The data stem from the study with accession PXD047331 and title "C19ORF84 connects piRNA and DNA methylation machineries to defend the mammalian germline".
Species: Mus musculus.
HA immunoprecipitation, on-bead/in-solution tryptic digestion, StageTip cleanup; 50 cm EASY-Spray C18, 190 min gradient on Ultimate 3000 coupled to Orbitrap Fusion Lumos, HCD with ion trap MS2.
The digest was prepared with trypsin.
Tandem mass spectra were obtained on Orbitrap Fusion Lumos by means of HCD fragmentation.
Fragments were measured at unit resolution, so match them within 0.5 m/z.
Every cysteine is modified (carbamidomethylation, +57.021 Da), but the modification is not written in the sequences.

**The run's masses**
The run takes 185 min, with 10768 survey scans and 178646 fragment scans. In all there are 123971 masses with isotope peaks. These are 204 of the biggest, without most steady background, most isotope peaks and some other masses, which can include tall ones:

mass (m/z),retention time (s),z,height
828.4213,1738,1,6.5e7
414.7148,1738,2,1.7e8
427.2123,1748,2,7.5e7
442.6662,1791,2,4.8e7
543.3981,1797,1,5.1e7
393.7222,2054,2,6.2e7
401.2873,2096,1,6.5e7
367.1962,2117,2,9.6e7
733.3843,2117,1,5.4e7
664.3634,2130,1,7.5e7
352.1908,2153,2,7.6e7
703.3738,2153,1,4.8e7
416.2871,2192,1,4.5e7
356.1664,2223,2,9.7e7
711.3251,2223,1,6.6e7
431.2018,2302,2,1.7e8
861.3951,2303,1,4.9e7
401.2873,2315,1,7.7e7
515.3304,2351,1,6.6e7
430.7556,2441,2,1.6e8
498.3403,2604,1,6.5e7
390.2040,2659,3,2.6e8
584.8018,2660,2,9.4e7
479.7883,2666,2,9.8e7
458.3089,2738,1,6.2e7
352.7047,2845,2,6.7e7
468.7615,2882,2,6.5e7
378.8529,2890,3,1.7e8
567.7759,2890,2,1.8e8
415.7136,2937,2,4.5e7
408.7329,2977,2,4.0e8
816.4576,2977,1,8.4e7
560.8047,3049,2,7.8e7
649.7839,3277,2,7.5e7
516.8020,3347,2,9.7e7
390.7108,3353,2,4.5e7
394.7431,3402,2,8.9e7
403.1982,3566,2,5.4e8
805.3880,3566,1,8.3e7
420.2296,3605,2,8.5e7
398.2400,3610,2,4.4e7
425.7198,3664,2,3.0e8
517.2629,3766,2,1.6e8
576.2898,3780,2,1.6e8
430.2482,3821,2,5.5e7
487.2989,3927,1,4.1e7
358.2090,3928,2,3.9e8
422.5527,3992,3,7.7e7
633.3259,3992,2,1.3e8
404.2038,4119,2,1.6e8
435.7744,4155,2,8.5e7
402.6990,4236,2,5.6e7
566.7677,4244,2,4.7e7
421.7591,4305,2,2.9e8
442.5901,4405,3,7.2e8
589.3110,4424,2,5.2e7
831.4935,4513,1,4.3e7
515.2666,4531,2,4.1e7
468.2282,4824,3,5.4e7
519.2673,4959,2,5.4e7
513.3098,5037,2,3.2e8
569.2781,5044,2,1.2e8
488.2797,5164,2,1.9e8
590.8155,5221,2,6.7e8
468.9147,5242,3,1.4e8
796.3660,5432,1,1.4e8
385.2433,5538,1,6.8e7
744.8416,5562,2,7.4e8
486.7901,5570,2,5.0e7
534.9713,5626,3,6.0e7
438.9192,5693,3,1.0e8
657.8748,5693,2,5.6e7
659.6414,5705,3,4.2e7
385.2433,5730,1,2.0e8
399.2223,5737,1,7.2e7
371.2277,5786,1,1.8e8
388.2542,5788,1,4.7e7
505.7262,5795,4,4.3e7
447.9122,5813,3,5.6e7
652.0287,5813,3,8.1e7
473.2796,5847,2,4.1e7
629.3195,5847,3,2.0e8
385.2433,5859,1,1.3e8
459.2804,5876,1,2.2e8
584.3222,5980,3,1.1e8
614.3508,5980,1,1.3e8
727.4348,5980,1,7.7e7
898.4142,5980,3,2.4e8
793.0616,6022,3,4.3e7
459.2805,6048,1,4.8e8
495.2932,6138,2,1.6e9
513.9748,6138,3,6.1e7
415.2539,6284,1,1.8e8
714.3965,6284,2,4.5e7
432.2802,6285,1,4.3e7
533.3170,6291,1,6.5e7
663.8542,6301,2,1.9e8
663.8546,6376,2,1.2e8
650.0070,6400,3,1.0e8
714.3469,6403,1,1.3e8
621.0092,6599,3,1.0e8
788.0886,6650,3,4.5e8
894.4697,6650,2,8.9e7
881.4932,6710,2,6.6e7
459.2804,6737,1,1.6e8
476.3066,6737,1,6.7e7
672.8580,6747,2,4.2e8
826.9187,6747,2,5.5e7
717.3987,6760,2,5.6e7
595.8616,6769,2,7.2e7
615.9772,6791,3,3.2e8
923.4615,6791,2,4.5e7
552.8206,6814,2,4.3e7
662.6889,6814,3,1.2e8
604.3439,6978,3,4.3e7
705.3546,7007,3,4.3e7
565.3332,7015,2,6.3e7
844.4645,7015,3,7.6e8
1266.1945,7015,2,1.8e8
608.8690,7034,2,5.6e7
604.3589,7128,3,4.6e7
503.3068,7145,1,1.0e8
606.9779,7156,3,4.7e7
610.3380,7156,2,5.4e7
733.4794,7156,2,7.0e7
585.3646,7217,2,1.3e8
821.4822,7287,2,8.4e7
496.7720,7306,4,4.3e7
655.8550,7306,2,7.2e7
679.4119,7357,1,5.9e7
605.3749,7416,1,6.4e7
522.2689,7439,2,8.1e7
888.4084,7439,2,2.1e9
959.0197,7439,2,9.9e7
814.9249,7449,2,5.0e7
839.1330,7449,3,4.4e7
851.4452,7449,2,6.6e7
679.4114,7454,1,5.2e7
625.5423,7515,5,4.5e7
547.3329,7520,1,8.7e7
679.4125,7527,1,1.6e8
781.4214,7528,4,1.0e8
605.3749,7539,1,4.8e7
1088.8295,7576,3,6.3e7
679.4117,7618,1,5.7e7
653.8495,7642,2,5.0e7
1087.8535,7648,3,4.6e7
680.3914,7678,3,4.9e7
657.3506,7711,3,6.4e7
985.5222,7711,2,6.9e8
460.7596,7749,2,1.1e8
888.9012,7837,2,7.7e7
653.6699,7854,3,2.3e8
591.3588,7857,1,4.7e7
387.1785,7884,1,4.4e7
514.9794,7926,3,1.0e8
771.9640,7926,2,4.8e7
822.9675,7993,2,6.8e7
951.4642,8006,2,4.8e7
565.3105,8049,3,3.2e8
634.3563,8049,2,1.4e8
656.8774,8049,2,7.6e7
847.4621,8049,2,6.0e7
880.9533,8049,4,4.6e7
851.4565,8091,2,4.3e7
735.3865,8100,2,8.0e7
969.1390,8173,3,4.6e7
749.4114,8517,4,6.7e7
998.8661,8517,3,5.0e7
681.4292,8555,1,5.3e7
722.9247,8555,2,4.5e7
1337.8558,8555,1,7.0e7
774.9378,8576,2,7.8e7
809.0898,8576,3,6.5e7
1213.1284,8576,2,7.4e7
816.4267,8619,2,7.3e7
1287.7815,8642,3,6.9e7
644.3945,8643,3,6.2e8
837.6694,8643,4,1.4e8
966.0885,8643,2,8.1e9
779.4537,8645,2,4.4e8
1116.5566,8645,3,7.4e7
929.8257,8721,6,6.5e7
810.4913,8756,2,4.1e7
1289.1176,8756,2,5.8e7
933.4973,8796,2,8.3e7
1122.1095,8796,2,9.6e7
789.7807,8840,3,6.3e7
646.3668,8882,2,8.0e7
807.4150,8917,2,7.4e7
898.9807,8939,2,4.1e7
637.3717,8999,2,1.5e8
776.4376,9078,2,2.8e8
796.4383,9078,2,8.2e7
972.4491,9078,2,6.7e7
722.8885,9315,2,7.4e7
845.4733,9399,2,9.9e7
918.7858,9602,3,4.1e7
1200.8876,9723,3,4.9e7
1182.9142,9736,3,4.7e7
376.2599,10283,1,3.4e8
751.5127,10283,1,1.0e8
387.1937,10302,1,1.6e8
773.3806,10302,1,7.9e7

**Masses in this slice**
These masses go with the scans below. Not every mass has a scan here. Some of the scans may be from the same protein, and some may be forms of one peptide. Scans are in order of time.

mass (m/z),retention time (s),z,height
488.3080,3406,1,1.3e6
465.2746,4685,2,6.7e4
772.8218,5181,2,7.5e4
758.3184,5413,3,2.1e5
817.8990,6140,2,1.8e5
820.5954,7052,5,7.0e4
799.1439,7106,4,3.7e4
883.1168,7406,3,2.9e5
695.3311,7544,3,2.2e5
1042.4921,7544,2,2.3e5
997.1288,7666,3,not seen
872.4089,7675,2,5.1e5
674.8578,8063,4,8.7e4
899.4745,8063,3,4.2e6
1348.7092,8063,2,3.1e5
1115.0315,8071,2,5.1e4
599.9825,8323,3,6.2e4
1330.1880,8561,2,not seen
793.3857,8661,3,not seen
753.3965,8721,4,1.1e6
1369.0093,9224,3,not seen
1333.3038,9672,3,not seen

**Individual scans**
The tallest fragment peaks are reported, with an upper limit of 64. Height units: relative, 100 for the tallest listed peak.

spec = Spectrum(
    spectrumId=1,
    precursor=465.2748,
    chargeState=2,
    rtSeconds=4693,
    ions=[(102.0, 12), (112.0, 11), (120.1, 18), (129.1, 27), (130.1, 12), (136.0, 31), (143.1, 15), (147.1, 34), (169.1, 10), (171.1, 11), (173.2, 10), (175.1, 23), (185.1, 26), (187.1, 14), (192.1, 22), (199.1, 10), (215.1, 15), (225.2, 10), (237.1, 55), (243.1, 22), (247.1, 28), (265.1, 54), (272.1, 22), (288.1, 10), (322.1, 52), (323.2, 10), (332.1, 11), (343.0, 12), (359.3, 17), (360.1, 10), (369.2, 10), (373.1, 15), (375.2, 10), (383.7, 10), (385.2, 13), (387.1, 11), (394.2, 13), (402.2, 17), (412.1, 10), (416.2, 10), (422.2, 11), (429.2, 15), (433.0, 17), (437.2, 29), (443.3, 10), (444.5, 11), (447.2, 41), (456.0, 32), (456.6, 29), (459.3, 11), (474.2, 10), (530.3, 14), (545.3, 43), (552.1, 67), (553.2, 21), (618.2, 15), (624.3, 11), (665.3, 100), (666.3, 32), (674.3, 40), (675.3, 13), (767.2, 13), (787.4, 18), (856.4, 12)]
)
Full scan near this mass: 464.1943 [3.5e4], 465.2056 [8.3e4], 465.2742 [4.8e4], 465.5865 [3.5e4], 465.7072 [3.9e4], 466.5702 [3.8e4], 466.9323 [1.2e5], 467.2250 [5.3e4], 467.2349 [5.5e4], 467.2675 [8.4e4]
Ions assigned: 143.1 -> b2 | 175.1 -> y1 | 288.1 -> y2 | 369.2 -> y3-H2O | 385.2 -> b4 | 387.1 -> y3 | 394.2 -> y7++ | 474.2 -> y4 | 545.3 -> y5 | 624.3 -> b7-H2O | 674.3 -> y6 | 675.3 -> y6 iso1 | 787.4 -> y7
Candidates, best first:
- AALEASVLR | 99%

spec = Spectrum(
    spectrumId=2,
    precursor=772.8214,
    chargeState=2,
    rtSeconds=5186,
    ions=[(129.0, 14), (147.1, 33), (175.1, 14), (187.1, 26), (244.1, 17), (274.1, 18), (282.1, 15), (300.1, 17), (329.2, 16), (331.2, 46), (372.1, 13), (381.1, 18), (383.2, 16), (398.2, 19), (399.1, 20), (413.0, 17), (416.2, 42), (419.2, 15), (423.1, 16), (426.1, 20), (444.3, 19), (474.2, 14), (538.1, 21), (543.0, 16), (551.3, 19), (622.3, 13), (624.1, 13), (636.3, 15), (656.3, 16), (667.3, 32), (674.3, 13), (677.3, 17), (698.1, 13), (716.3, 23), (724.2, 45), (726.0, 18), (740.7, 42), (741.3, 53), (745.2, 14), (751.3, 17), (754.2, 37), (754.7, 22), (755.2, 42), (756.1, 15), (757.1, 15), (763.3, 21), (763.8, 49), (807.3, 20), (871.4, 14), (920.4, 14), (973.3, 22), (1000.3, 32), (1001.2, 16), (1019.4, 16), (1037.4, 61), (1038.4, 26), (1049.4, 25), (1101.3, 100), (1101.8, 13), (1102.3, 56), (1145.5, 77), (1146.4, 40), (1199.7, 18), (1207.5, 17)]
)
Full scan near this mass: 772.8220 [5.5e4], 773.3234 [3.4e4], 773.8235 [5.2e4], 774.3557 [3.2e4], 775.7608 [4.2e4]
Ions assigned: 175.1 -> y1 | 274.1 -> b3 | 331.2 -> b4 | 416.2 -> a5 | 423.1 -> y3 | 426.1 -> b5-H2O | 444.3 -> b5 | 538.1 -> y4 | 551.3 -> y8++ | 636.3 -> y10++ | 656.3 -> b7-H2O | 674.3 -> b7 | 724.2 -> y5 | 763.8 -> precursor-H2O++ | 871.4 -> y6 | 1000.3 -> y7 | 1001.2 -> y7 iso1 | 1101.3 -> y8
Candidates, best first:
- SGEGITEM[Oxidation]WDTM[Oxidation]R | 99%

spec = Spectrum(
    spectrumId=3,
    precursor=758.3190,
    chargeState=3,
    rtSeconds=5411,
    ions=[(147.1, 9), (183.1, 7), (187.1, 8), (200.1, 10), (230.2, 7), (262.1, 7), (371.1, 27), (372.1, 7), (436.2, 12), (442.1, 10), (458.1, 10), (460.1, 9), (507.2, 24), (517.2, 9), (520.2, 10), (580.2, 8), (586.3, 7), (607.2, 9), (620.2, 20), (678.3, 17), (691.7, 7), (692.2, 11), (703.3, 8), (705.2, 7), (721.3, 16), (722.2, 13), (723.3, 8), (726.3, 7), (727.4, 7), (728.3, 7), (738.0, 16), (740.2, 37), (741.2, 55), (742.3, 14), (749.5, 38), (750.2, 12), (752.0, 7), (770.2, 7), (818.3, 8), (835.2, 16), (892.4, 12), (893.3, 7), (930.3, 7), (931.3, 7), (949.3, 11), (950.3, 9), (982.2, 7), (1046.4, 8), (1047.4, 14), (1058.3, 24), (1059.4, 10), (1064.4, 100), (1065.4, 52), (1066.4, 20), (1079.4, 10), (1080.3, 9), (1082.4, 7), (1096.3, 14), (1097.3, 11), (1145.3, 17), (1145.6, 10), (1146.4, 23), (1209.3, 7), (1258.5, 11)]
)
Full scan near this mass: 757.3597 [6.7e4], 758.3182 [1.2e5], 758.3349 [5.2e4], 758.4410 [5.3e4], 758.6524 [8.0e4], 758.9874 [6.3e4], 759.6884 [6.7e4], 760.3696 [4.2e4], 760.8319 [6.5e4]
Ions assigned: 187.1 -> b2 | 436.2 -> y3 | 442.1 -> b4-H2O | 460.1 -> b4 | 507.2 -> y4 | 517.2 -> b5 | 580.2 -> y11-H2O++ | 586.3 -> b6-H2O | 620.2 -> y5 | 691.7 -> b13++ | 703.3 -> y6-H2O | 721.3 -> y6 | 892.4 -> y8 | 893.3 -> y8 iso1 | 949.3 -> y9 | 982.2 -> b9 | 1046.4 -> y10-H2O | 1047.4 -> y10-NH3 | 1064.4 -> y10 | 1065.4 -> y10 iso1 | 1096.3 -> b10 | 1097.3 -> b10 iso1 | 1209.3 -> b11
Candidates, best first:
- EGICGSCAM[Oxidation]NIN[Deamidated]GGNTLACTR | 90%

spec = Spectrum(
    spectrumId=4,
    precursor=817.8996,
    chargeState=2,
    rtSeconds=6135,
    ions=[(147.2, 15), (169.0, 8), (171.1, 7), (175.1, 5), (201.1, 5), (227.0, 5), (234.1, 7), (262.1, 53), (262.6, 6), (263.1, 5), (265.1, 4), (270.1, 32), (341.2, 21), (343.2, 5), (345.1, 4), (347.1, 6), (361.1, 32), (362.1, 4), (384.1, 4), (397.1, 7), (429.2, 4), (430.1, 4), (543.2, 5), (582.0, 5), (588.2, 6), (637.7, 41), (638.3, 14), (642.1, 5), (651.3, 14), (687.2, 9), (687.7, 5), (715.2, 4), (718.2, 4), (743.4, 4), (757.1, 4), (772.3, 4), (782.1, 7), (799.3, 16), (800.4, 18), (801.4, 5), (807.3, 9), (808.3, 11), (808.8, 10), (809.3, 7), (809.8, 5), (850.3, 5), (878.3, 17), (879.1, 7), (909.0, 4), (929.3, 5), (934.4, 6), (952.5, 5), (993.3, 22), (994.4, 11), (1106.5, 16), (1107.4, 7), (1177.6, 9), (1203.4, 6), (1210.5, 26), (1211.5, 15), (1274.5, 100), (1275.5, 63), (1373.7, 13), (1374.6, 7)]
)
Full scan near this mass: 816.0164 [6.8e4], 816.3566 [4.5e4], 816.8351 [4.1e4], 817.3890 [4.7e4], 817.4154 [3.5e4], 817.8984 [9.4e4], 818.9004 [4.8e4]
Ions assigned: 147.2 -> y1 | 234.1 -> a2 | 262.1 -> b2 | 341.2 -> y3 | 343.2 -> b3-H2O | 361.1 -> b3 | 362.1 -> b3 iso1 | 637.7 -> y12++ | 642.1 -> b6 | 651.3 -> y5 | 687.2 -> y13++ | 800.4 -> a8 | 807.3 -> y7 | 808.8 -> precursor-H2O++ | 878.3 -> y8 | 879.1 -> y8 iso1 | 993.3 -> y9 | 994.4 -> y9 iso1 | 1106.5 -> y10 | 1107.4 -> y10 iso1 | 1177.6 -> y11 | 1274.5 -> y12 | 1275.5 -> y12 iso1 | 1373.7 -> y13 | 1374.6 -> y13 iso1
Candidates, best first:
- TCVPALDAGVYM[Oxidation]PPK | 99%

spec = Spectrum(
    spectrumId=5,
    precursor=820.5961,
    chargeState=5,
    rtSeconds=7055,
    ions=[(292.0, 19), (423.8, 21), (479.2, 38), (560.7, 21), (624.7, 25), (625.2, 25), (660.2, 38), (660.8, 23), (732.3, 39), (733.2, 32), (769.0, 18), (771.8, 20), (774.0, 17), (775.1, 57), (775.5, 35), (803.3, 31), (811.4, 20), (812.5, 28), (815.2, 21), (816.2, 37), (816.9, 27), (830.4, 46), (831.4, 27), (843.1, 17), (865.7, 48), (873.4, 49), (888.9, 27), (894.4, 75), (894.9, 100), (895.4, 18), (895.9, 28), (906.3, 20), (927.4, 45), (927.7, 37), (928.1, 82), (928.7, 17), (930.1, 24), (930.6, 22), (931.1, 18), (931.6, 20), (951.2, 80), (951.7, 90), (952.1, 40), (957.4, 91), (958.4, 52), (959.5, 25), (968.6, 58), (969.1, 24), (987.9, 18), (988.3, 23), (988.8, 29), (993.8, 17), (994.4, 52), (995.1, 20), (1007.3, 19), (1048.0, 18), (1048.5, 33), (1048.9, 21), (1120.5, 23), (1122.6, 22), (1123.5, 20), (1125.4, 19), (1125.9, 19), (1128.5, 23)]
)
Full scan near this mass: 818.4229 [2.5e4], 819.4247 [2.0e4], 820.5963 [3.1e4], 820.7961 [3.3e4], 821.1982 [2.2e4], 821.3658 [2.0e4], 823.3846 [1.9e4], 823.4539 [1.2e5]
Ions assigned: 479.2 -> b8++ | 560.7 -> b9++ | 624.7 -> b10++ | 660.2 -> b11++ | 732.3 -> b6 | 775.1 -> b20+++ | 811.4 -> b7-H2O | 812.5 -> y8-H2O or b7-NH3 | 830.4 -> y8 | 831.4 -> y8 iso1 | 865.7 -> y22+++ | 894.4 -> y23+++ | 927.4 -> y24+++ | 951.2 -> y25+++ | 957.4 -> b8 | 958.4 -> b8 iso1 | 1048.5 -> y27+++ | 1120.5 -> b9 | 1122.6 -> y10 | 1123.5 -> y10 iso1
Candidates, best first:
- LYRPDSPQYQAVSM[Oxidation]AYGEHLM[Oxidation]QEHLYEPAGLVFAR | 90%

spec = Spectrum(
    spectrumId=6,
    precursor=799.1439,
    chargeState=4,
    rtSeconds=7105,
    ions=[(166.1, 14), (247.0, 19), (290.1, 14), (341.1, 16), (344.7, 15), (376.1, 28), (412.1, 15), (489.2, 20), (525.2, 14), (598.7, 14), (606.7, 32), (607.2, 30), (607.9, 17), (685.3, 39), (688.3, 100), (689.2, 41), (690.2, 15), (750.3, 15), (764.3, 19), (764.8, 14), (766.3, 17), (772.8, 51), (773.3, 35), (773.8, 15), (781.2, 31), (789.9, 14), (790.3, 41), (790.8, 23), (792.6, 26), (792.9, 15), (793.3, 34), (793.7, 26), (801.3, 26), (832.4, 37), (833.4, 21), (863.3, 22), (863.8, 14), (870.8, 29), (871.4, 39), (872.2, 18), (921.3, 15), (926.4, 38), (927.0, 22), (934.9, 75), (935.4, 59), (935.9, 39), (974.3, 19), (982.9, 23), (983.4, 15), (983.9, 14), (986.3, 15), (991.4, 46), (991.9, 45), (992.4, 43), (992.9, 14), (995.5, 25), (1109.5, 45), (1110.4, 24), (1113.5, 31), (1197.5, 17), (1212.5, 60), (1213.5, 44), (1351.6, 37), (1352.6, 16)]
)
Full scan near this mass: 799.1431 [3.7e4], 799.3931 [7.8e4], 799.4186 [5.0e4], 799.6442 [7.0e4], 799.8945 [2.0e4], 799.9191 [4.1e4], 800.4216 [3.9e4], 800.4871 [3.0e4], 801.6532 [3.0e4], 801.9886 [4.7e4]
Ions assigned: 290.1 -> y2 | 344.7 -> y5++ | 606.7 -> y10++ | 688.3 -> y5 | 689.2 -> y5 iso1 | 772.8 -> b14++ | 801.3 -> y6 | 832.4 -> y22+++ | 871.4 -> b16++ | 935.4 -> b17++ | 986.3 -> y8 | 991.4 -> b18++ | 1197.5 -> b22++ or a11 | 1212.5 -> y10 | 1213.5 -> y10 iso1
Candidates, best first:
- QTQFHGSEGRPTAFPVQLPENALPWDDR | 90%

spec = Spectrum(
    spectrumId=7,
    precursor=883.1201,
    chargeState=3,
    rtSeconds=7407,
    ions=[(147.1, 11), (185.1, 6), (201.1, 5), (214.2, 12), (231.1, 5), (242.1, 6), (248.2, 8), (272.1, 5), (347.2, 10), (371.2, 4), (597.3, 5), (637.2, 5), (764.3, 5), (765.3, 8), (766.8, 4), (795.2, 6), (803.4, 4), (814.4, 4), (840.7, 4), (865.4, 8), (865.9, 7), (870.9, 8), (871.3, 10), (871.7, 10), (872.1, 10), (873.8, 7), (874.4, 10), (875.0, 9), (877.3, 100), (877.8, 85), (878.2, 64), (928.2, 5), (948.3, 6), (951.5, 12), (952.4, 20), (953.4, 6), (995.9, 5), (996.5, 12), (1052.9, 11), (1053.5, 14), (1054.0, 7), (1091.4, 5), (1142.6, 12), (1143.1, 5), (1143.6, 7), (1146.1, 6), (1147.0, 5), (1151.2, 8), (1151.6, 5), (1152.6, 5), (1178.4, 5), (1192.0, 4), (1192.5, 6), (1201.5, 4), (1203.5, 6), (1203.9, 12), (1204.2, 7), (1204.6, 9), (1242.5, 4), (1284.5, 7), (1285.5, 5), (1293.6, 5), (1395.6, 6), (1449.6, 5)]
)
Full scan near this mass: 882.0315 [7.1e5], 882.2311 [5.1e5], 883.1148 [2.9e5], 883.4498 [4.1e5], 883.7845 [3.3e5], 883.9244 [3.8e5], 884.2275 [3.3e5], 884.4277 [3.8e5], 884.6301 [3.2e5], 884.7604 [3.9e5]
Ions assigned: 147.1 -> y1 | 214.2 -> a2 | 231.1 -> y2-NH3 | 242.1 -> b2 | 248.2 -> y2 | 347.2 -> y3 | 765.3 -> b13++ | 871.3 -> y14++ | 877.3 -> precursor-H2O+++ | 996.5 -> y16++ | 1053.5 -> y17++ | 1146.1 -> y19++ | 1151.2 -> b19++ | 1201.5 -> y10-H2O | 1203.9 -> y20++
Candidates, best first:
- QIDSVNHINLFFTELREEDVTK | 90%

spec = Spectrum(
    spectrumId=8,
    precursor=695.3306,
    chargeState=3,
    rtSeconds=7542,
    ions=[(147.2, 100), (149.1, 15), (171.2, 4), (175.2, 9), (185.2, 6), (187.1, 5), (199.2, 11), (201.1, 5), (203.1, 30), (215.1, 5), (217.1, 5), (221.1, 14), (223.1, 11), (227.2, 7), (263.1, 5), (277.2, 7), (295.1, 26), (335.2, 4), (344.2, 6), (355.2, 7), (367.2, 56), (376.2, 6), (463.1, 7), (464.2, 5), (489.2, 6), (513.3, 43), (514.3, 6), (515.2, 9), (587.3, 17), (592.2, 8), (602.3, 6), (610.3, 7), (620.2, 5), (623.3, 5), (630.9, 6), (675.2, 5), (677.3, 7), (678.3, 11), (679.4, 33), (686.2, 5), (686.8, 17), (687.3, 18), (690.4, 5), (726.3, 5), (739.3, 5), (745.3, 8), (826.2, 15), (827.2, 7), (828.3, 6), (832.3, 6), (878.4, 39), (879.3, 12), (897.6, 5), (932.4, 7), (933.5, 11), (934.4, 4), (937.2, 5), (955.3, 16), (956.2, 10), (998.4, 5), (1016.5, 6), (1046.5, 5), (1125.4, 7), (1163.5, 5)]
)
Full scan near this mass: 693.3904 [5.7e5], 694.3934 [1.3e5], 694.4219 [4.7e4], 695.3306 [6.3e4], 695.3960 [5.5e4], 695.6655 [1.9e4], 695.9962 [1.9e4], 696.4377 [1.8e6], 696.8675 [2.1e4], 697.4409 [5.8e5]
Ions assigned: 175.2 -> y1 | 199.2 -> a2 | 227.2 -> b2 | 335.2 -> y2 | 355.2 -> b3 | 463.1 -> y3 | 592.2 -> y4 | 602.3 -> a5 | 739.3 -> y5 | 745.3 -> b6 | 826.2 -> y6 | 827.2 -> y6 iso1 | 937.2 -> y7-H2O | 955.3 -> y7 | 956.2 -> y7 iso1 | 998.4 -> b9-H2O | 1016.5 -> b9 | 1125.4 -> y9
Candidates, best first:
- LLQFQDLTGIESM[Oxidation]EQCR | 90%

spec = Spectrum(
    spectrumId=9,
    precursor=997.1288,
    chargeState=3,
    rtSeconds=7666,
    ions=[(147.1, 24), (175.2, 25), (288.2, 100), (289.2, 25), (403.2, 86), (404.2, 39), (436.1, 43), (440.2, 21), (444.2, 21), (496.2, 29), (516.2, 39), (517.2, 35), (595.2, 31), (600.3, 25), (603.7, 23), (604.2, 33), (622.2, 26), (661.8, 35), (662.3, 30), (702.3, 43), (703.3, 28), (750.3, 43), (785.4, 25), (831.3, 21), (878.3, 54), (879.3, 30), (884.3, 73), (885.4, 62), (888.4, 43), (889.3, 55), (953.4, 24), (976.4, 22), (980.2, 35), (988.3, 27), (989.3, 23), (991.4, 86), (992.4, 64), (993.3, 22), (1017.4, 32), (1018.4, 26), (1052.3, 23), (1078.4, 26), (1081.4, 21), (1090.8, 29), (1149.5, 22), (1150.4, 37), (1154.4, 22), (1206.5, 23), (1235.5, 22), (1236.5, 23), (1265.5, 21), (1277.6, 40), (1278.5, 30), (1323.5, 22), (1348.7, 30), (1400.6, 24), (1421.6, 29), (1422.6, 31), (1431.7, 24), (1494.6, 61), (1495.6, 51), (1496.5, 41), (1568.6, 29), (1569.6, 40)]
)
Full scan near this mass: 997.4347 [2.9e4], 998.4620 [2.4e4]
Ions assigned: 175.2 -> y1 | 288.2 -> y2 | 403.2 -> y3 | 436.1 -> b4 | 440.2 -> b7++ | 496.2 -> b8++ | 516.2 -> y4 | 603.7 -> b11++ | 622.2 -> b5 | 702.3 -> y5 | 750.3 -> b6 | 831.3 -> y6 | 878.3 -> b7 | 879.3 -> b7 iso1 | 888.4 -> y7 | 991.4 -> b8 | 992.4 -> b8 iso1 | 1017.4 -> y8 | 1018.4 -> y8 iso1 | 1078.4 -> b9 | 1149.5 -> b10 | 1206.5 -> b11 | 1265.5 -> y10 | 1277.6 -> y23++ or b12 | 1348.7 -> b13 | 1494.6 -> y13
Candidates, best first:
- HNAIWQQISAGAAM[Oxidation]GGDTM[Oxidation]EGEWIDLR | 99%

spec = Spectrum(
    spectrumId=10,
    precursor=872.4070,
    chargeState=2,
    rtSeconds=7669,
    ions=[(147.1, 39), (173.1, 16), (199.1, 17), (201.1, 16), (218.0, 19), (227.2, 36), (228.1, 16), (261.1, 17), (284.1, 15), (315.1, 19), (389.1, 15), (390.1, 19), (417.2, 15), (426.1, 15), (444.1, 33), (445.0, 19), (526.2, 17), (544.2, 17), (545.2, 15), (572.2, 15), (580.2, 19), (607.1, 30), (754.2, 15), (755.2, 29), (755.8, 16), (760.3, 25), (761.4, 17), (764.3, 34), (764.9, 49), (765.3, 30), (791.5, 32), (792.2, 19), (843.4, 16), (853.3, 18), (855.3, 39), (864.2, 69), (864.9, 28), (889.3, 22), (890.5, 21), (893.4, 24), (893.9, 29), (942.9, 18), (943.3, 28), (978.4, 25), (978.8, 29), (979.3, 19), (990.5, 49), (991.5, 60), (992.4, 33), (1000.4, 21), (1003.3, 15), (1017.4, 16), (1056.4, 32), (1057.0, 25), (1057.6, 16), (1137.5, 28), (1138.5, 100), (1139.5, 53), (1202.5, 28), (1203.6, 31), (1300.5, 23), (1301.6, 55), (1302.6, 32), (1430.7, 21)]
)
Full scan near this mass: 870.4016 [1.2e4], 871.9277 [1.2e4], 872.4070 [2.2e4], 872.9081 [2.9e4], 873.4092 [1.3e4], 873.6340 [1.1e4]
Ions assigned: 147.1 -> y1 | 218.0 -> b2 | 315.1 -> b3 | 426.1 -> b4-H2O | 444.1 -> b4 | 607.1 -> b5 | 754.2 -> b6 | 760.3 -> y6 | 764.3 -> y12++ | 855.3 -> b7 | 864.2 -> precursor-NH3++ | 889.3 -> y7 | 990.5 -> y8 | 1137.5 -> y9 | 1300.5 -> y10
Candidates, best first:
- CGPEYFTECLNLIK | 99%

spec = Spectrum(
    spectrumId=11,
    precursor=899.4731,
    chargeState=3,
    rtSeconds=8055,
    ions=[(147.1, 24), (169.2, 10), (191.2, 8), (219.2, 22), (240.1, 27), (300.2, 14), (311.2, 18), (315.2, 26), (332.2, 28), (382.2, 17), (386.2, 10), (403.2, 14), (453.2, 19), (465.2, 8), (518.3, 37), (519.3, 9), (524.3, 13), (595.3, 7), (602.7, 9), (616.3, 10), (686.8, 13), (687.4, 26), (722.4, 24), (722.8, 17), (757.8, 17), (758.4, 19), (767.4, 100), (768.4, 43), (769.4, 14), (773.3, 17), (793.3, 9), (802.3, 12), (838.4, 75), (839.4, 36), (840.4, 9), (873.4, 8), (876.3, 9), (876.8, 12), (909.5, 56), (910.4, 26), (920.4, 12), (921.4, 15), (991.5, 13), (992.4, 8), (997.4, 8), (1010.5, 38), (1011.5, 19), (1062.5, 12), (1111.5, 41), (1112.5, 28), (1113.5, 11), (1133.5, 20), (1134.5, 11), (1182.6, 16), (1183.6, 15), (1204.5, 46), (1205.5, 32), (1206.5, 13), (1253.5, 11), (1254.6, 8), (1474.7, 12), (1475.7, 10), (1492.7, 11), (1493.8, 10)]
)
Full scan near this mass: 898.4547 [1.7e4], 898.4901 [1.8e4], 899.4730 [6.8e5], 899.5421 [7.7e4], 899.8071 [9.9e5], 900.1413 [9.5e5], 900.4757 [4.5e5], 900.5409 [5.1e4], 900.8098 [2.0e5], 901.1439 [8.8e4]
Ions assigned: 147.1 -> y1 | 191.2 -> a2 | 219.2 -> b2 | 300.2 -> y7++ | 315.2 -> y3 | 332.2 -> b3 | 386.2 -> y4 | 403.2 -> b4 | 518.3 -> b5 | 519.3 -> b5 iso1 | 602.7 -> b13++ | 686.8 -> b15++ | 722.4 -> b16++ | 758.4 -> b17++ | 767.4 -> y9 | 768.4 -> y9 iso1 | 773.3 -> b8 | 793.3 -> b18++ | 838.4 -> y10 | 839.4 -> y10 iso1 | 909.5 -> y11 | 910.4 -> y11 iso1 | 920.4 -> b9 | 991.5 -> b10 | 992.4 -> b10 iso1 | 1010.5 -> y12 | 1011.5 -> y12 iso1 | 1062.5 -> b11 | 1111.5 -> y13 | 1112.5 -> y13 iso1 | 1133.5 -> b12 | 1134.5 -> b12 iso1 | 1182.6 -> y14 | 1204.5 -> b13 | 1205.5 -> b13 iso1 | 1253.5 -> y15 | 1254.6 -> y15 iso1 | 1474.7 -> y18-H2O | 1475.7 -> y18-H2O iso1 | 1492.7 -> y18 | 1493.8 -> y18 iso1
Candidates, best first:
- AFLADPSAFAAAAPAAAATTAAPAAAAAPAK | 99%

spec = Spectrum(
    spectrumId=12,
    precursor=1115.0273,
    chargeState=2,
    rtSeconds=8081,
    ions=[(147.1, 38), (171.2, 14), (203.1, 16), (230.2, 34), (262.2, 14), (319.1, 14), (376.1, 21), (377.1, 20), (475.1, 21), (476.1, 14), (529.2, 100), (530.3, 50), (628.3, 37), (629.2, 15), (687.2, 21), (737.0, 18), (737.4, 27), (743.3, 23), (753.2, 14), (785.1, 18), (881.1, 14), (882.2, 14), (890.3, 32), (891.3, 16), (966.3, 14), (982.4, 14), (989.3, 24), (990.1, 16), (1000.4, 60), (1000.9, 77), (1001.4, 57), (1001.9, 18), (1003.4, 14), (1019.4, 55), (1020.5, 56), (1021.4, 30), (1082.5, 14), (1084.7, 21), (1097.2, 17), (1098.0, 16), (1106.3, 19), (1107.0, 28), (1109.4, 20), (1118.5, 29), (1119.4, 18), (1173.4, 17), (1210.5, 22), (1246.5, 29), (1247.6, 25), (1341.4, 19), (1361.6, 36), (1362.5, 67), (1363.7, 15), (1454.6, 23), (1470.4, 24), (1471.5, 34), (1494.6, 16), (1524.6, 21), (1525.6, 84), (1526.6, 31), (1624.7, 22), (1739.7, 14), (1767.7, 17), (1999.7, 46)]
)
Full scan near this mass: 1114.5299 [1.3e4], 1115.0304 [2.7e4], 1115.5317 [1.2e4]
Ions assigned: 230.2 -> b2 | 262.2 -> y2 | 319.1 -> y3 | 529.2 -> y5 | 628.3 -> y6 | 629.2 -> y6 iso1 | 687.2 -> b6-NH3 | 743.3 -> y7 | 890.3 -> y8 | 891.3 -> y8 iso1 | 982.4 -> b8 | 1000.9 -> y17++ | 1019.4 -> y9 | 1118.5 -> y10 | 1119.4 -> y10 iso1 | 1210.5 -> b10 | 1247.6 -> y11 | 1362.5 -> y12 | 1363.7 -> y12 iso1 | 1525.6 -> y13 | 1526.6 -> y13 iso1 | 1624.7 -> y14 | 1739.7 -> y15 | 1999.7 -> y17
Candidates, best first:
- TQPYDVYDQ[Deamidated]VEFDVPIGSR | 80%

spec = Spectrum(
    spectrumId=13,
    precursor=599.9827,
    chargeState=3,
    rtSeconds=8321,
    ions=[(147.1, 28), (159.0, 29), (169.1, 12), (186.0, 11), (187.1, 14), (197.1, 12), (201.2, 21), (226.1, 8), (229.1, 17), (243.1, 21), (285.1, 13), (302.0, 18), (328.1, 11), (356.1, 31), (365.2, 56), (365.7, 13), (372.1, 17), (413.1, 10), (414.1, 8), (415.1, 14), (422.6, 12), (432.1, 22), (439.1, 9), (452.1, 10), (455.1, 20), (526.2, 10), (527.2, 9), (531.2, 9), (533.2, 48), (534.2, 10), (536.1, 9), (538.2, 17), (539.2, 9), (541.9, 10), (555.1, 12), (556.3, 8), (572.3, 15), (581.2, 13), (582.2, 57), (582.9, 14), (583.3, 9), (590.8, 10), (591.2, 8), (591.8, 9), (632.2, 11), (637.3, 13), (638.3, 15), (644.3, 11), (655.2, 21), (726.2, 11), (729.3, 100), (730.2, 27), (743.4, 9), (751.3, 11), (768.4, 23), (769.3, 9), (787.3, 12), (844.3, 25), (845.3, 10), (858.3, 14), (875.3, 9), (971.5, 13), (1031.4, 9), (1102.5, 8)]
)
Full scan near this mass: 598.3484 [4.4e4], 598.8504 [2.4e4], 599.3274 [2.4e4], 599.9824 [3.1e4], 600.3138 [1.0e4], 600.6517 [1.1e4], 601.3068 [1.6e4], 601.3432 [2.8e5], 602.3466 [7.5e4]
Ions assigned: 159.0 -> imm(W) | 243.1 -> b2 | 328.1 -> a3 | 356.1 -> b3 | 365.2 -> y6++ | 415.1 -> y3-NH3 | 422.6 -> y7++ | 432.1 -> y3 | 455.1 -> b4 | 526.2 -> b9-H2O++ | 533.2 -> y4 | 534.2 -> y4 iso1 | 572.3 -> y9++ | 632.2 -> y5 | 637.3 -> b6-H2O | 638.3 -> b6-NH3 | 655.2 -> b6 | 729.3 -> y6 | 730.2 -> y6 iso1 | 768.4 -> b7 | 769.3 -> b7 iso1 | 844.3 -> y7 | 845.3 -> y7 iso1
Candidates, best first:
- NQIVSLLWDPVTPCR | 99%

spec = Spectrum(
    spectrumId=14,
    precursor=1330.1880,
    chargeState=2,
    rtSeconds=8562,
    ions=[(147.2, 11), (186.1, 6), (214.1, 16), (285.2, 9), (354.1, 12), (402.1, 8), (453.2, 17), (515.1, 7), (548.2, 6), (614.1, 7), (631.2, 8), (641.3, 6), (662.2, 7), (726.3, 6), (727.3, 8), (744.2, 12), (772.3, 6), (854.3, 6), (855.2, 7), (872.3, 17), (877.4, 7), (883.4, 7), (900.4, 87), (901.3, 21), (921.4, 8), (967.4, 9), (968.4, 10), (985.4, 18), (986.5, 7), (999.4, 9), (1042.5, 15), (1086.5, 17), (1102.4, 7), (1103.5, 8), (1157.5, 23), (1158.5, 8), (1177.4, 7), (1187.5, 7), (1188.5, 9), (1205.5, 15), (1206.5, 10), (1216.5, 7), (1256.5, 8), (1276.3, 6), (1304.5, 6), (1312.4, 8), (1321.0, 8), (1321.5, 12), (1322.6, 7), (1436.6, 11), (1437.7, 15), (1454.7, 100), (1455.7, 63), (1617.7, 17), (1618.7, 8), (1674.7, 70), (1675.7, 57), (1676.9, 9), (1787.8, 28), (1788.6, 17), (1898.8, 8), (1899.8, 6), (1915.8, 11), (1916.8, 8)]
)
Ions assigned: 186.1 -> a2 | 214.1 -> b2 | 285.2 -> b3 | 354.1 -> b4-H2O | 453.2 -> b5-H2O | 614.1 -> b6-NH3 | 631.2 -> b6 | 726.3 -> b7-H2O | 727.3 -> b7-NH3 | 744.2 -> b7 | 854.3 -> b8-H2O | 855.2 -> b8-NH3 | 872.3 -> b8 | 883.4 -> y8-NH3 | 900.4 -> y8 | 901.3 -> y8 iso1 | 967.4 -> b9-H2O | 968.4 -> b9-NH3 | 985.4 -> b9 | 986.5 -> b9 iso1 | 999.4 -> y9 | 1042.5 -> b10 | 1086.5 -> y10 | 1157.5 -> y11 | 1158.5 -> y11 iso1 | 1177.4 -> a11 | 1187.5 -> b11-H2O | 1188.5 -> b11-NH3 or y22++ | 1205.5 -> b11 | 1206.5 -> b11 iso1 | 1256.5 -> y12 | 1321.0 -> precursor-H2O++ | 1437.7 -> y14-NH3 | 1454.7 -> y14 | 1455.7 -> y14 iso1 | 1617.7 -> y15 | 1618.7 -> y15 iso1 | 1674.7 -> y16 | 1675.7 -> y16 iso1 | 1787.8 -> y17 | 1788.6 -> y17 iso1 | 1898.8 -> y18-NH3 | 1899.8 -> y18-NH3 iso1 | 1915.8 -> y18 | 1916.8 -> y18 iso1
Candidates, best first:
- NVASVCLQIGYPTVASVPHSIINGY | 99%

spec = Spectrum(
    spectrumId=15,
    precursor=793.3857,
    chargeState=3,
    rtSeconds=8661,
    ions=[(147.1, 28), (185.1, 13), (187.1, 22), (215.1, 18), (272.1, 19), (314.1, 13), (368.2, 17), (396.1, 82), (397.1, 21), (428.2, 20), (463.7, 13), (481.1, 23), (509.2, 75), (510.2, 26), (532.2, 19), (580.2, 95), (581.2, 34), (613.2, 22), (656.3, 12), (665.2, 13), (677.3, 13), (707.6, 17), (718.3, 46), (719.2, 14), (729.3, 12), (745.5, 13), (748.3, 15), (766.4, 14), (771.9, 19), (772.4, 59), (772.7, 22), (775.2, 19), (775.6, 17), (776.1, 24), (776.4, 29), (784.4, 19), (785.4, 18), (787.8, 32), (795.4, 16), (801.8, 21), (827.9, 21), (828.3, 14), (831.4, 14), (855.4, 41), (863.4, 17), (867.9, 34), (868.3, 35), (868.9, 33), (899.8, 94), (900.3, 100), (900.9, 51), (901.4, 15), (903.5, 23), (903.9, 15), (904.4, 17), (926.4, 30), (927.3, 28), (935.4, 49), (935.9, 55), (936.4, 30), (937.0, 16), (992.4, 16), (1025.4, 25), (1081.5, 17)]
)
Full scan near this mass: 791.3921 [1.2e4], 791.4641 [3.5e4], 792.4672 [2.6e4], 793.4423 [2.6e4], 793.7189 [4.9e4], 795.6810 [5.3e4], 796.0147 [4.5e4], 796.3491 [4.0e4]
Ions assigned: 272.1 -> y2 | 368.2 -> y3-NH3 or a3 | 396.1 -> b3 | 397.1 -> b3 iso1 | 428.2 -> y6++ | 463.7 -> y7++ | 509.2 -> b4 | 510.2 -> b4 iso1 | 532.2 -> y4 | 580.2 -> b5 | 581.2 -> b5 iso1 | 613.2 -> y10++ or b11++ | 677.3 -> b6 | 707.6 -> y18+++ | 718.3 -> y5 | 719.2 -> y5 iso1 | 748.3 -> a7 | 776.4 -> b7 | 801.8 -> y13++ | 855.4 -> y6 | 900.3 -> y15++ | 926.4 -> y7 | 935.9 -> y16++ | 992.4 -> y17++ | 1025.4 -> y8
Candidates, best first:
- [Gln->pyro-Glu]-QFHLAPVM[Oxidation]DDAEVAHWFLPR | 99%

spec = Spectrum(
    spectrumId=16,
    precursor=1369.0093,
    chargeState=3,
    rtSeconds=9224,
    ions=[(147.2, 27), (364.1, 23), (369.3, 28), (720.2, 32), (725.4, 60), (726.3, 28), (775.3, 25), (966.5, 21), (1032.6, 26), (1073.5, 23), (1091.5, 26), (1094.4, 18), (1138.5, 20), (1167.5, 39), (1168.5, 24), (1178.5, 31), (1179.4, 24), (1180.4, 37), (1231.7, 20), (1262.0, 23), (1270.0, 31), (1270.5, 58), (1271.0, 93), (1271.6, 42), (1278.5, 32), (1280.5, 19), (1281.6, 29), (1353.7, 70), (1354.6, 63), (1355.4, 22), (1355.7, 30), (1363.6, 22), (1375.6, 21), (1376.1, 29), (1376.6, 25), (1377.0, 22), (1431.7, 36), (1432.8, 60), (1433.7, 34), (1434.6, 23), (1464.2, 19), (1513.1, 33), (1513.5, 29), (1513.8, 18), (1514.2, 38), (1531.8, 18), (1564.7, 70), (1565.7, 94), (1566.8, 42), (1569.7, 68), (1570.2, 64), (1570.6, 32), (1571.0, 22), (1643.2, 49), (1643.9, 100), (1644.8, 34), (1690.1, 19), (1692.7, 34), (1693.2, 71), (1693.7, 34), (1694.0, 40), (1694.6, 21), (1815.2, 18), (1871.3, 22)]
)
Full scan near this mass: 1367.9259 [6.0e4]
Ions assigned: 364.1 -> y3 | 369.3 -> b3 | 720.2 -> y6 | 725.4 -> b6 | 726.3 -> b6 iso1 | 966.5 -> y8 | 1167.5 -> b10 | 1168.5 -> b10 iso1 | 1178.5 -> y10 | 1270.5 -> y23++ | 1353.7 -> b11 | 1354.6 -> b11 iso1 | 1376.1 -> y25++ | 1513.1 -> b27++ | 1564.7 -> b13 | 1569.7 -> b28++ | 1643.2 -> b29++ | 1690.1 -> y30++ | 1692.7 -> b30++
Candidates, best first:
- RVLPCVPSEEWPNPPTLQEAGLSHTEVLFVQDLTDE picked at isotope +2 | 70%
- RVLPCVPSEEWPN[Deamidated]PPTLQEAGLSHTEVLFVQDLTDE picked at isotope +1 | 15%
- RVLPCVPSEEWPNPPTLQ[Deamidated]EAGLSHTEVLFVQDLTDE picked at isotope +1 | 5%

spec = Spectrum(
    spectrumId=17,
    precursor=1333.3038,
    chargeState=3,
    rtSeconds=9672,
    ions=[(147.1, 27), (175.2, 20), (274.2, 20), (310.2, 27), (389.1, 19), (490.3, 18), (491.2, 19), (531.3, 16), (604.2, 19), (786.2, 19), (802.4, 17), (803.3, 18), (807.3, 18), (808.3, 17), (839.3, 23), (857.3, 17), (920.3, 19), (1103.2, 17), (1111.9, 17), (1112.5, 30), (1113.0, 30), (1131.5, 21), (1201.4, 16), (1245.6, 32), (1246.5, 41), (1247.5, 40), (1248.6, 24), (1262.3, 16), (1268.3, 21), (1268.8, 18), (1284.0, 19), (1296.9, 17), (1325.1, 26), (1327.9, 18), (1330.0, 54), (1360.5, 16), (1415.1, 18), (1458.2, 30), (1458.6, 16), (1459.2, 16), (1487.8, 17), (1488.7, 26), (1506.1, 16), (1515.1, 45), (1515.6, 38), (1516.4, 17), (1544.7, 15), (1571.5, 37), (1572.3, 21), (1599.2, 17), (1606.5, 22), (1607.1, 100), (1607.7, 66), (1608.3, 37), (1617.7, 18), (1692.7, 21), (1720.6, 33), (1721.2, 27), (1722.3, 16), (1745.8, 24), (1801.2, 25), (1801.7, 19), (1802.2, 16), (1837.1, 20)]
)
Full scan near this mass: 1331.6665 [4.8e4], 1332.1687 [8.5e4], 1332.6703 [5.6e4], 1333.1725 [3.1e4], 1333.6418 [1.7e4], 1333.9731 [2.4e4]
Ions assigned: 147.1 -> y1 | 310.2 -> b3-H2O | 531.3 -> a5 | 786.2 -> b8 | 839.3 -> y7 | 857.3 -> b9 | 1103.2 -> y19-H2O++ or y29-H2O+++ | 1112.5 -> y19++ | 1131.5 -> y9 | 1262.3 -> y34+++ | 1515.1 -> y26++ | 1515.6 -> b28++ | 1571.5 -> y27++ | 1607.1 -> y28++ | 1720.6 -> y31++
Candidates, best first:
- LTLACGGIALNSFDDLNPDCLGHAELVYEYTLGEEK | 90%

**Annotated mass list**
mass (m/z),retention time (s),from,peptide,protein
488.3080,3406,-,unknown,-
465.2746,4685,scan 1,AALEASVLR,Gtpbp6
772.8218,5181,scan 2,SGEGITEM[Oxidation]WDTM[Oxidation]R,Mmaa
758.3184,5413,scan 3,EGICGSCAM[Oxidation]NIN[Deamidated]GGNTLACTR,Sdhb
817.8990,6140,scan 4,TCVPALDAGVYM[Oxidation]PPK,Elp1
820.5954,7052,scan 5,LYRPDSPQYQAVSM[Oxidation]AYGEHLM[Oxidation]QEHLYEPAGLVFAR,Elp1
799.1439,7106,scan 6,QTQFHGSEGRPTAFPVQLPENALPWDDR,Elp1
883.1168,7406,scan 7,QIDSVNHINLFFTELREEDVTK,Elp1
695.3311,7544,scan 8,LLQFQDLTGIESM[Oxidation]EQCR,Faf2
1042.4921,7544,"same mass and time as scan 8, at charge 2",LLQFQDLTGIESM[Oxidation]EQCR,Faf2
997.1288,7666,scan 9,HNAIWQQISAGAAM[Oxidation]GGDTM[Oxidation]EGEWIDLR,Nmt2
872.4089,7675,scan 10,CGPEYFTECLNLIK,Elp1
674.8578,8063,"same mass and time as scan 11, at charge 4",AFLADPSAFAAAAPAAAATTAAPAAAAAPAK,Rplp0
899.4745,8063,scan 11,AFLADPSAFAAAAPAAAATTAAPAAAAAPAK,Rplp0
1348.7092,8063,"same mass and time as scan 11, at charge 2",AFLADPSAFAAAAPAAAATTAAPAAAAAPAK,Rplp0
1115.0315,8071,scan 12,TQPYDVYDQ[Deamidated]VEFDVPIGSR (uncertain),"Ndufs2, if the peptide is right"
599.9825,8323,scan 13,NQIVSLLWDPVTPCR,Elp1
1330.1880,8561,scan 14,NVASVCLQIGYPTVASVPHSIINGY,Rplp0
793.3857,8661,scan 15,[Gln->pyro-Glu]-QFHLAPVM[Oxidation]DDAEVAHWFLPR,Nmt2
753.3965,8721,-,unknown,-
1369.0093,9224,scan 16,RVLPCVPSEEWPNPPTLQEAGLSHTEVLFVQDLTDE picked at isotope +2 (uncertain),Faf2
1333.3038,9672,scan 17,LTLACGGIALNSFDDLNPDCLGHAELVYEYTLGEEK,a variant or close relative of Cct6a

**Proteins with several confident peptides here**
- Scans 4, 5, 6, 7, 10 and 13: 6 peptides of Elongator complex protein 1 (Elp1, Q7TT37). These scans cover residues 167-194, 344-358, 774-795, 954-967, 978-1012 and 1306-1320 of its 1333 residues.
- Scans 8 and 16: 2 peptides of FAS-associated factor 2 (Faf2, Q3TDN2). These scans cover residues 17-33 and 410-445 of its 445 residues.
- Scans 9 and 15: 2 peptides of Glycylpeptide N-tetradecanoyltransferase 2 (Nmt2, O70311). These scans cover residues 83-109 and 392-411 of its 529 residues.
- Scans 11 and 14: 2 peptides of Large ribosomal subunit protein uL10 (Rplp0, P14869). These scans cover residues 221-245 and 267-297 of its 317 residues.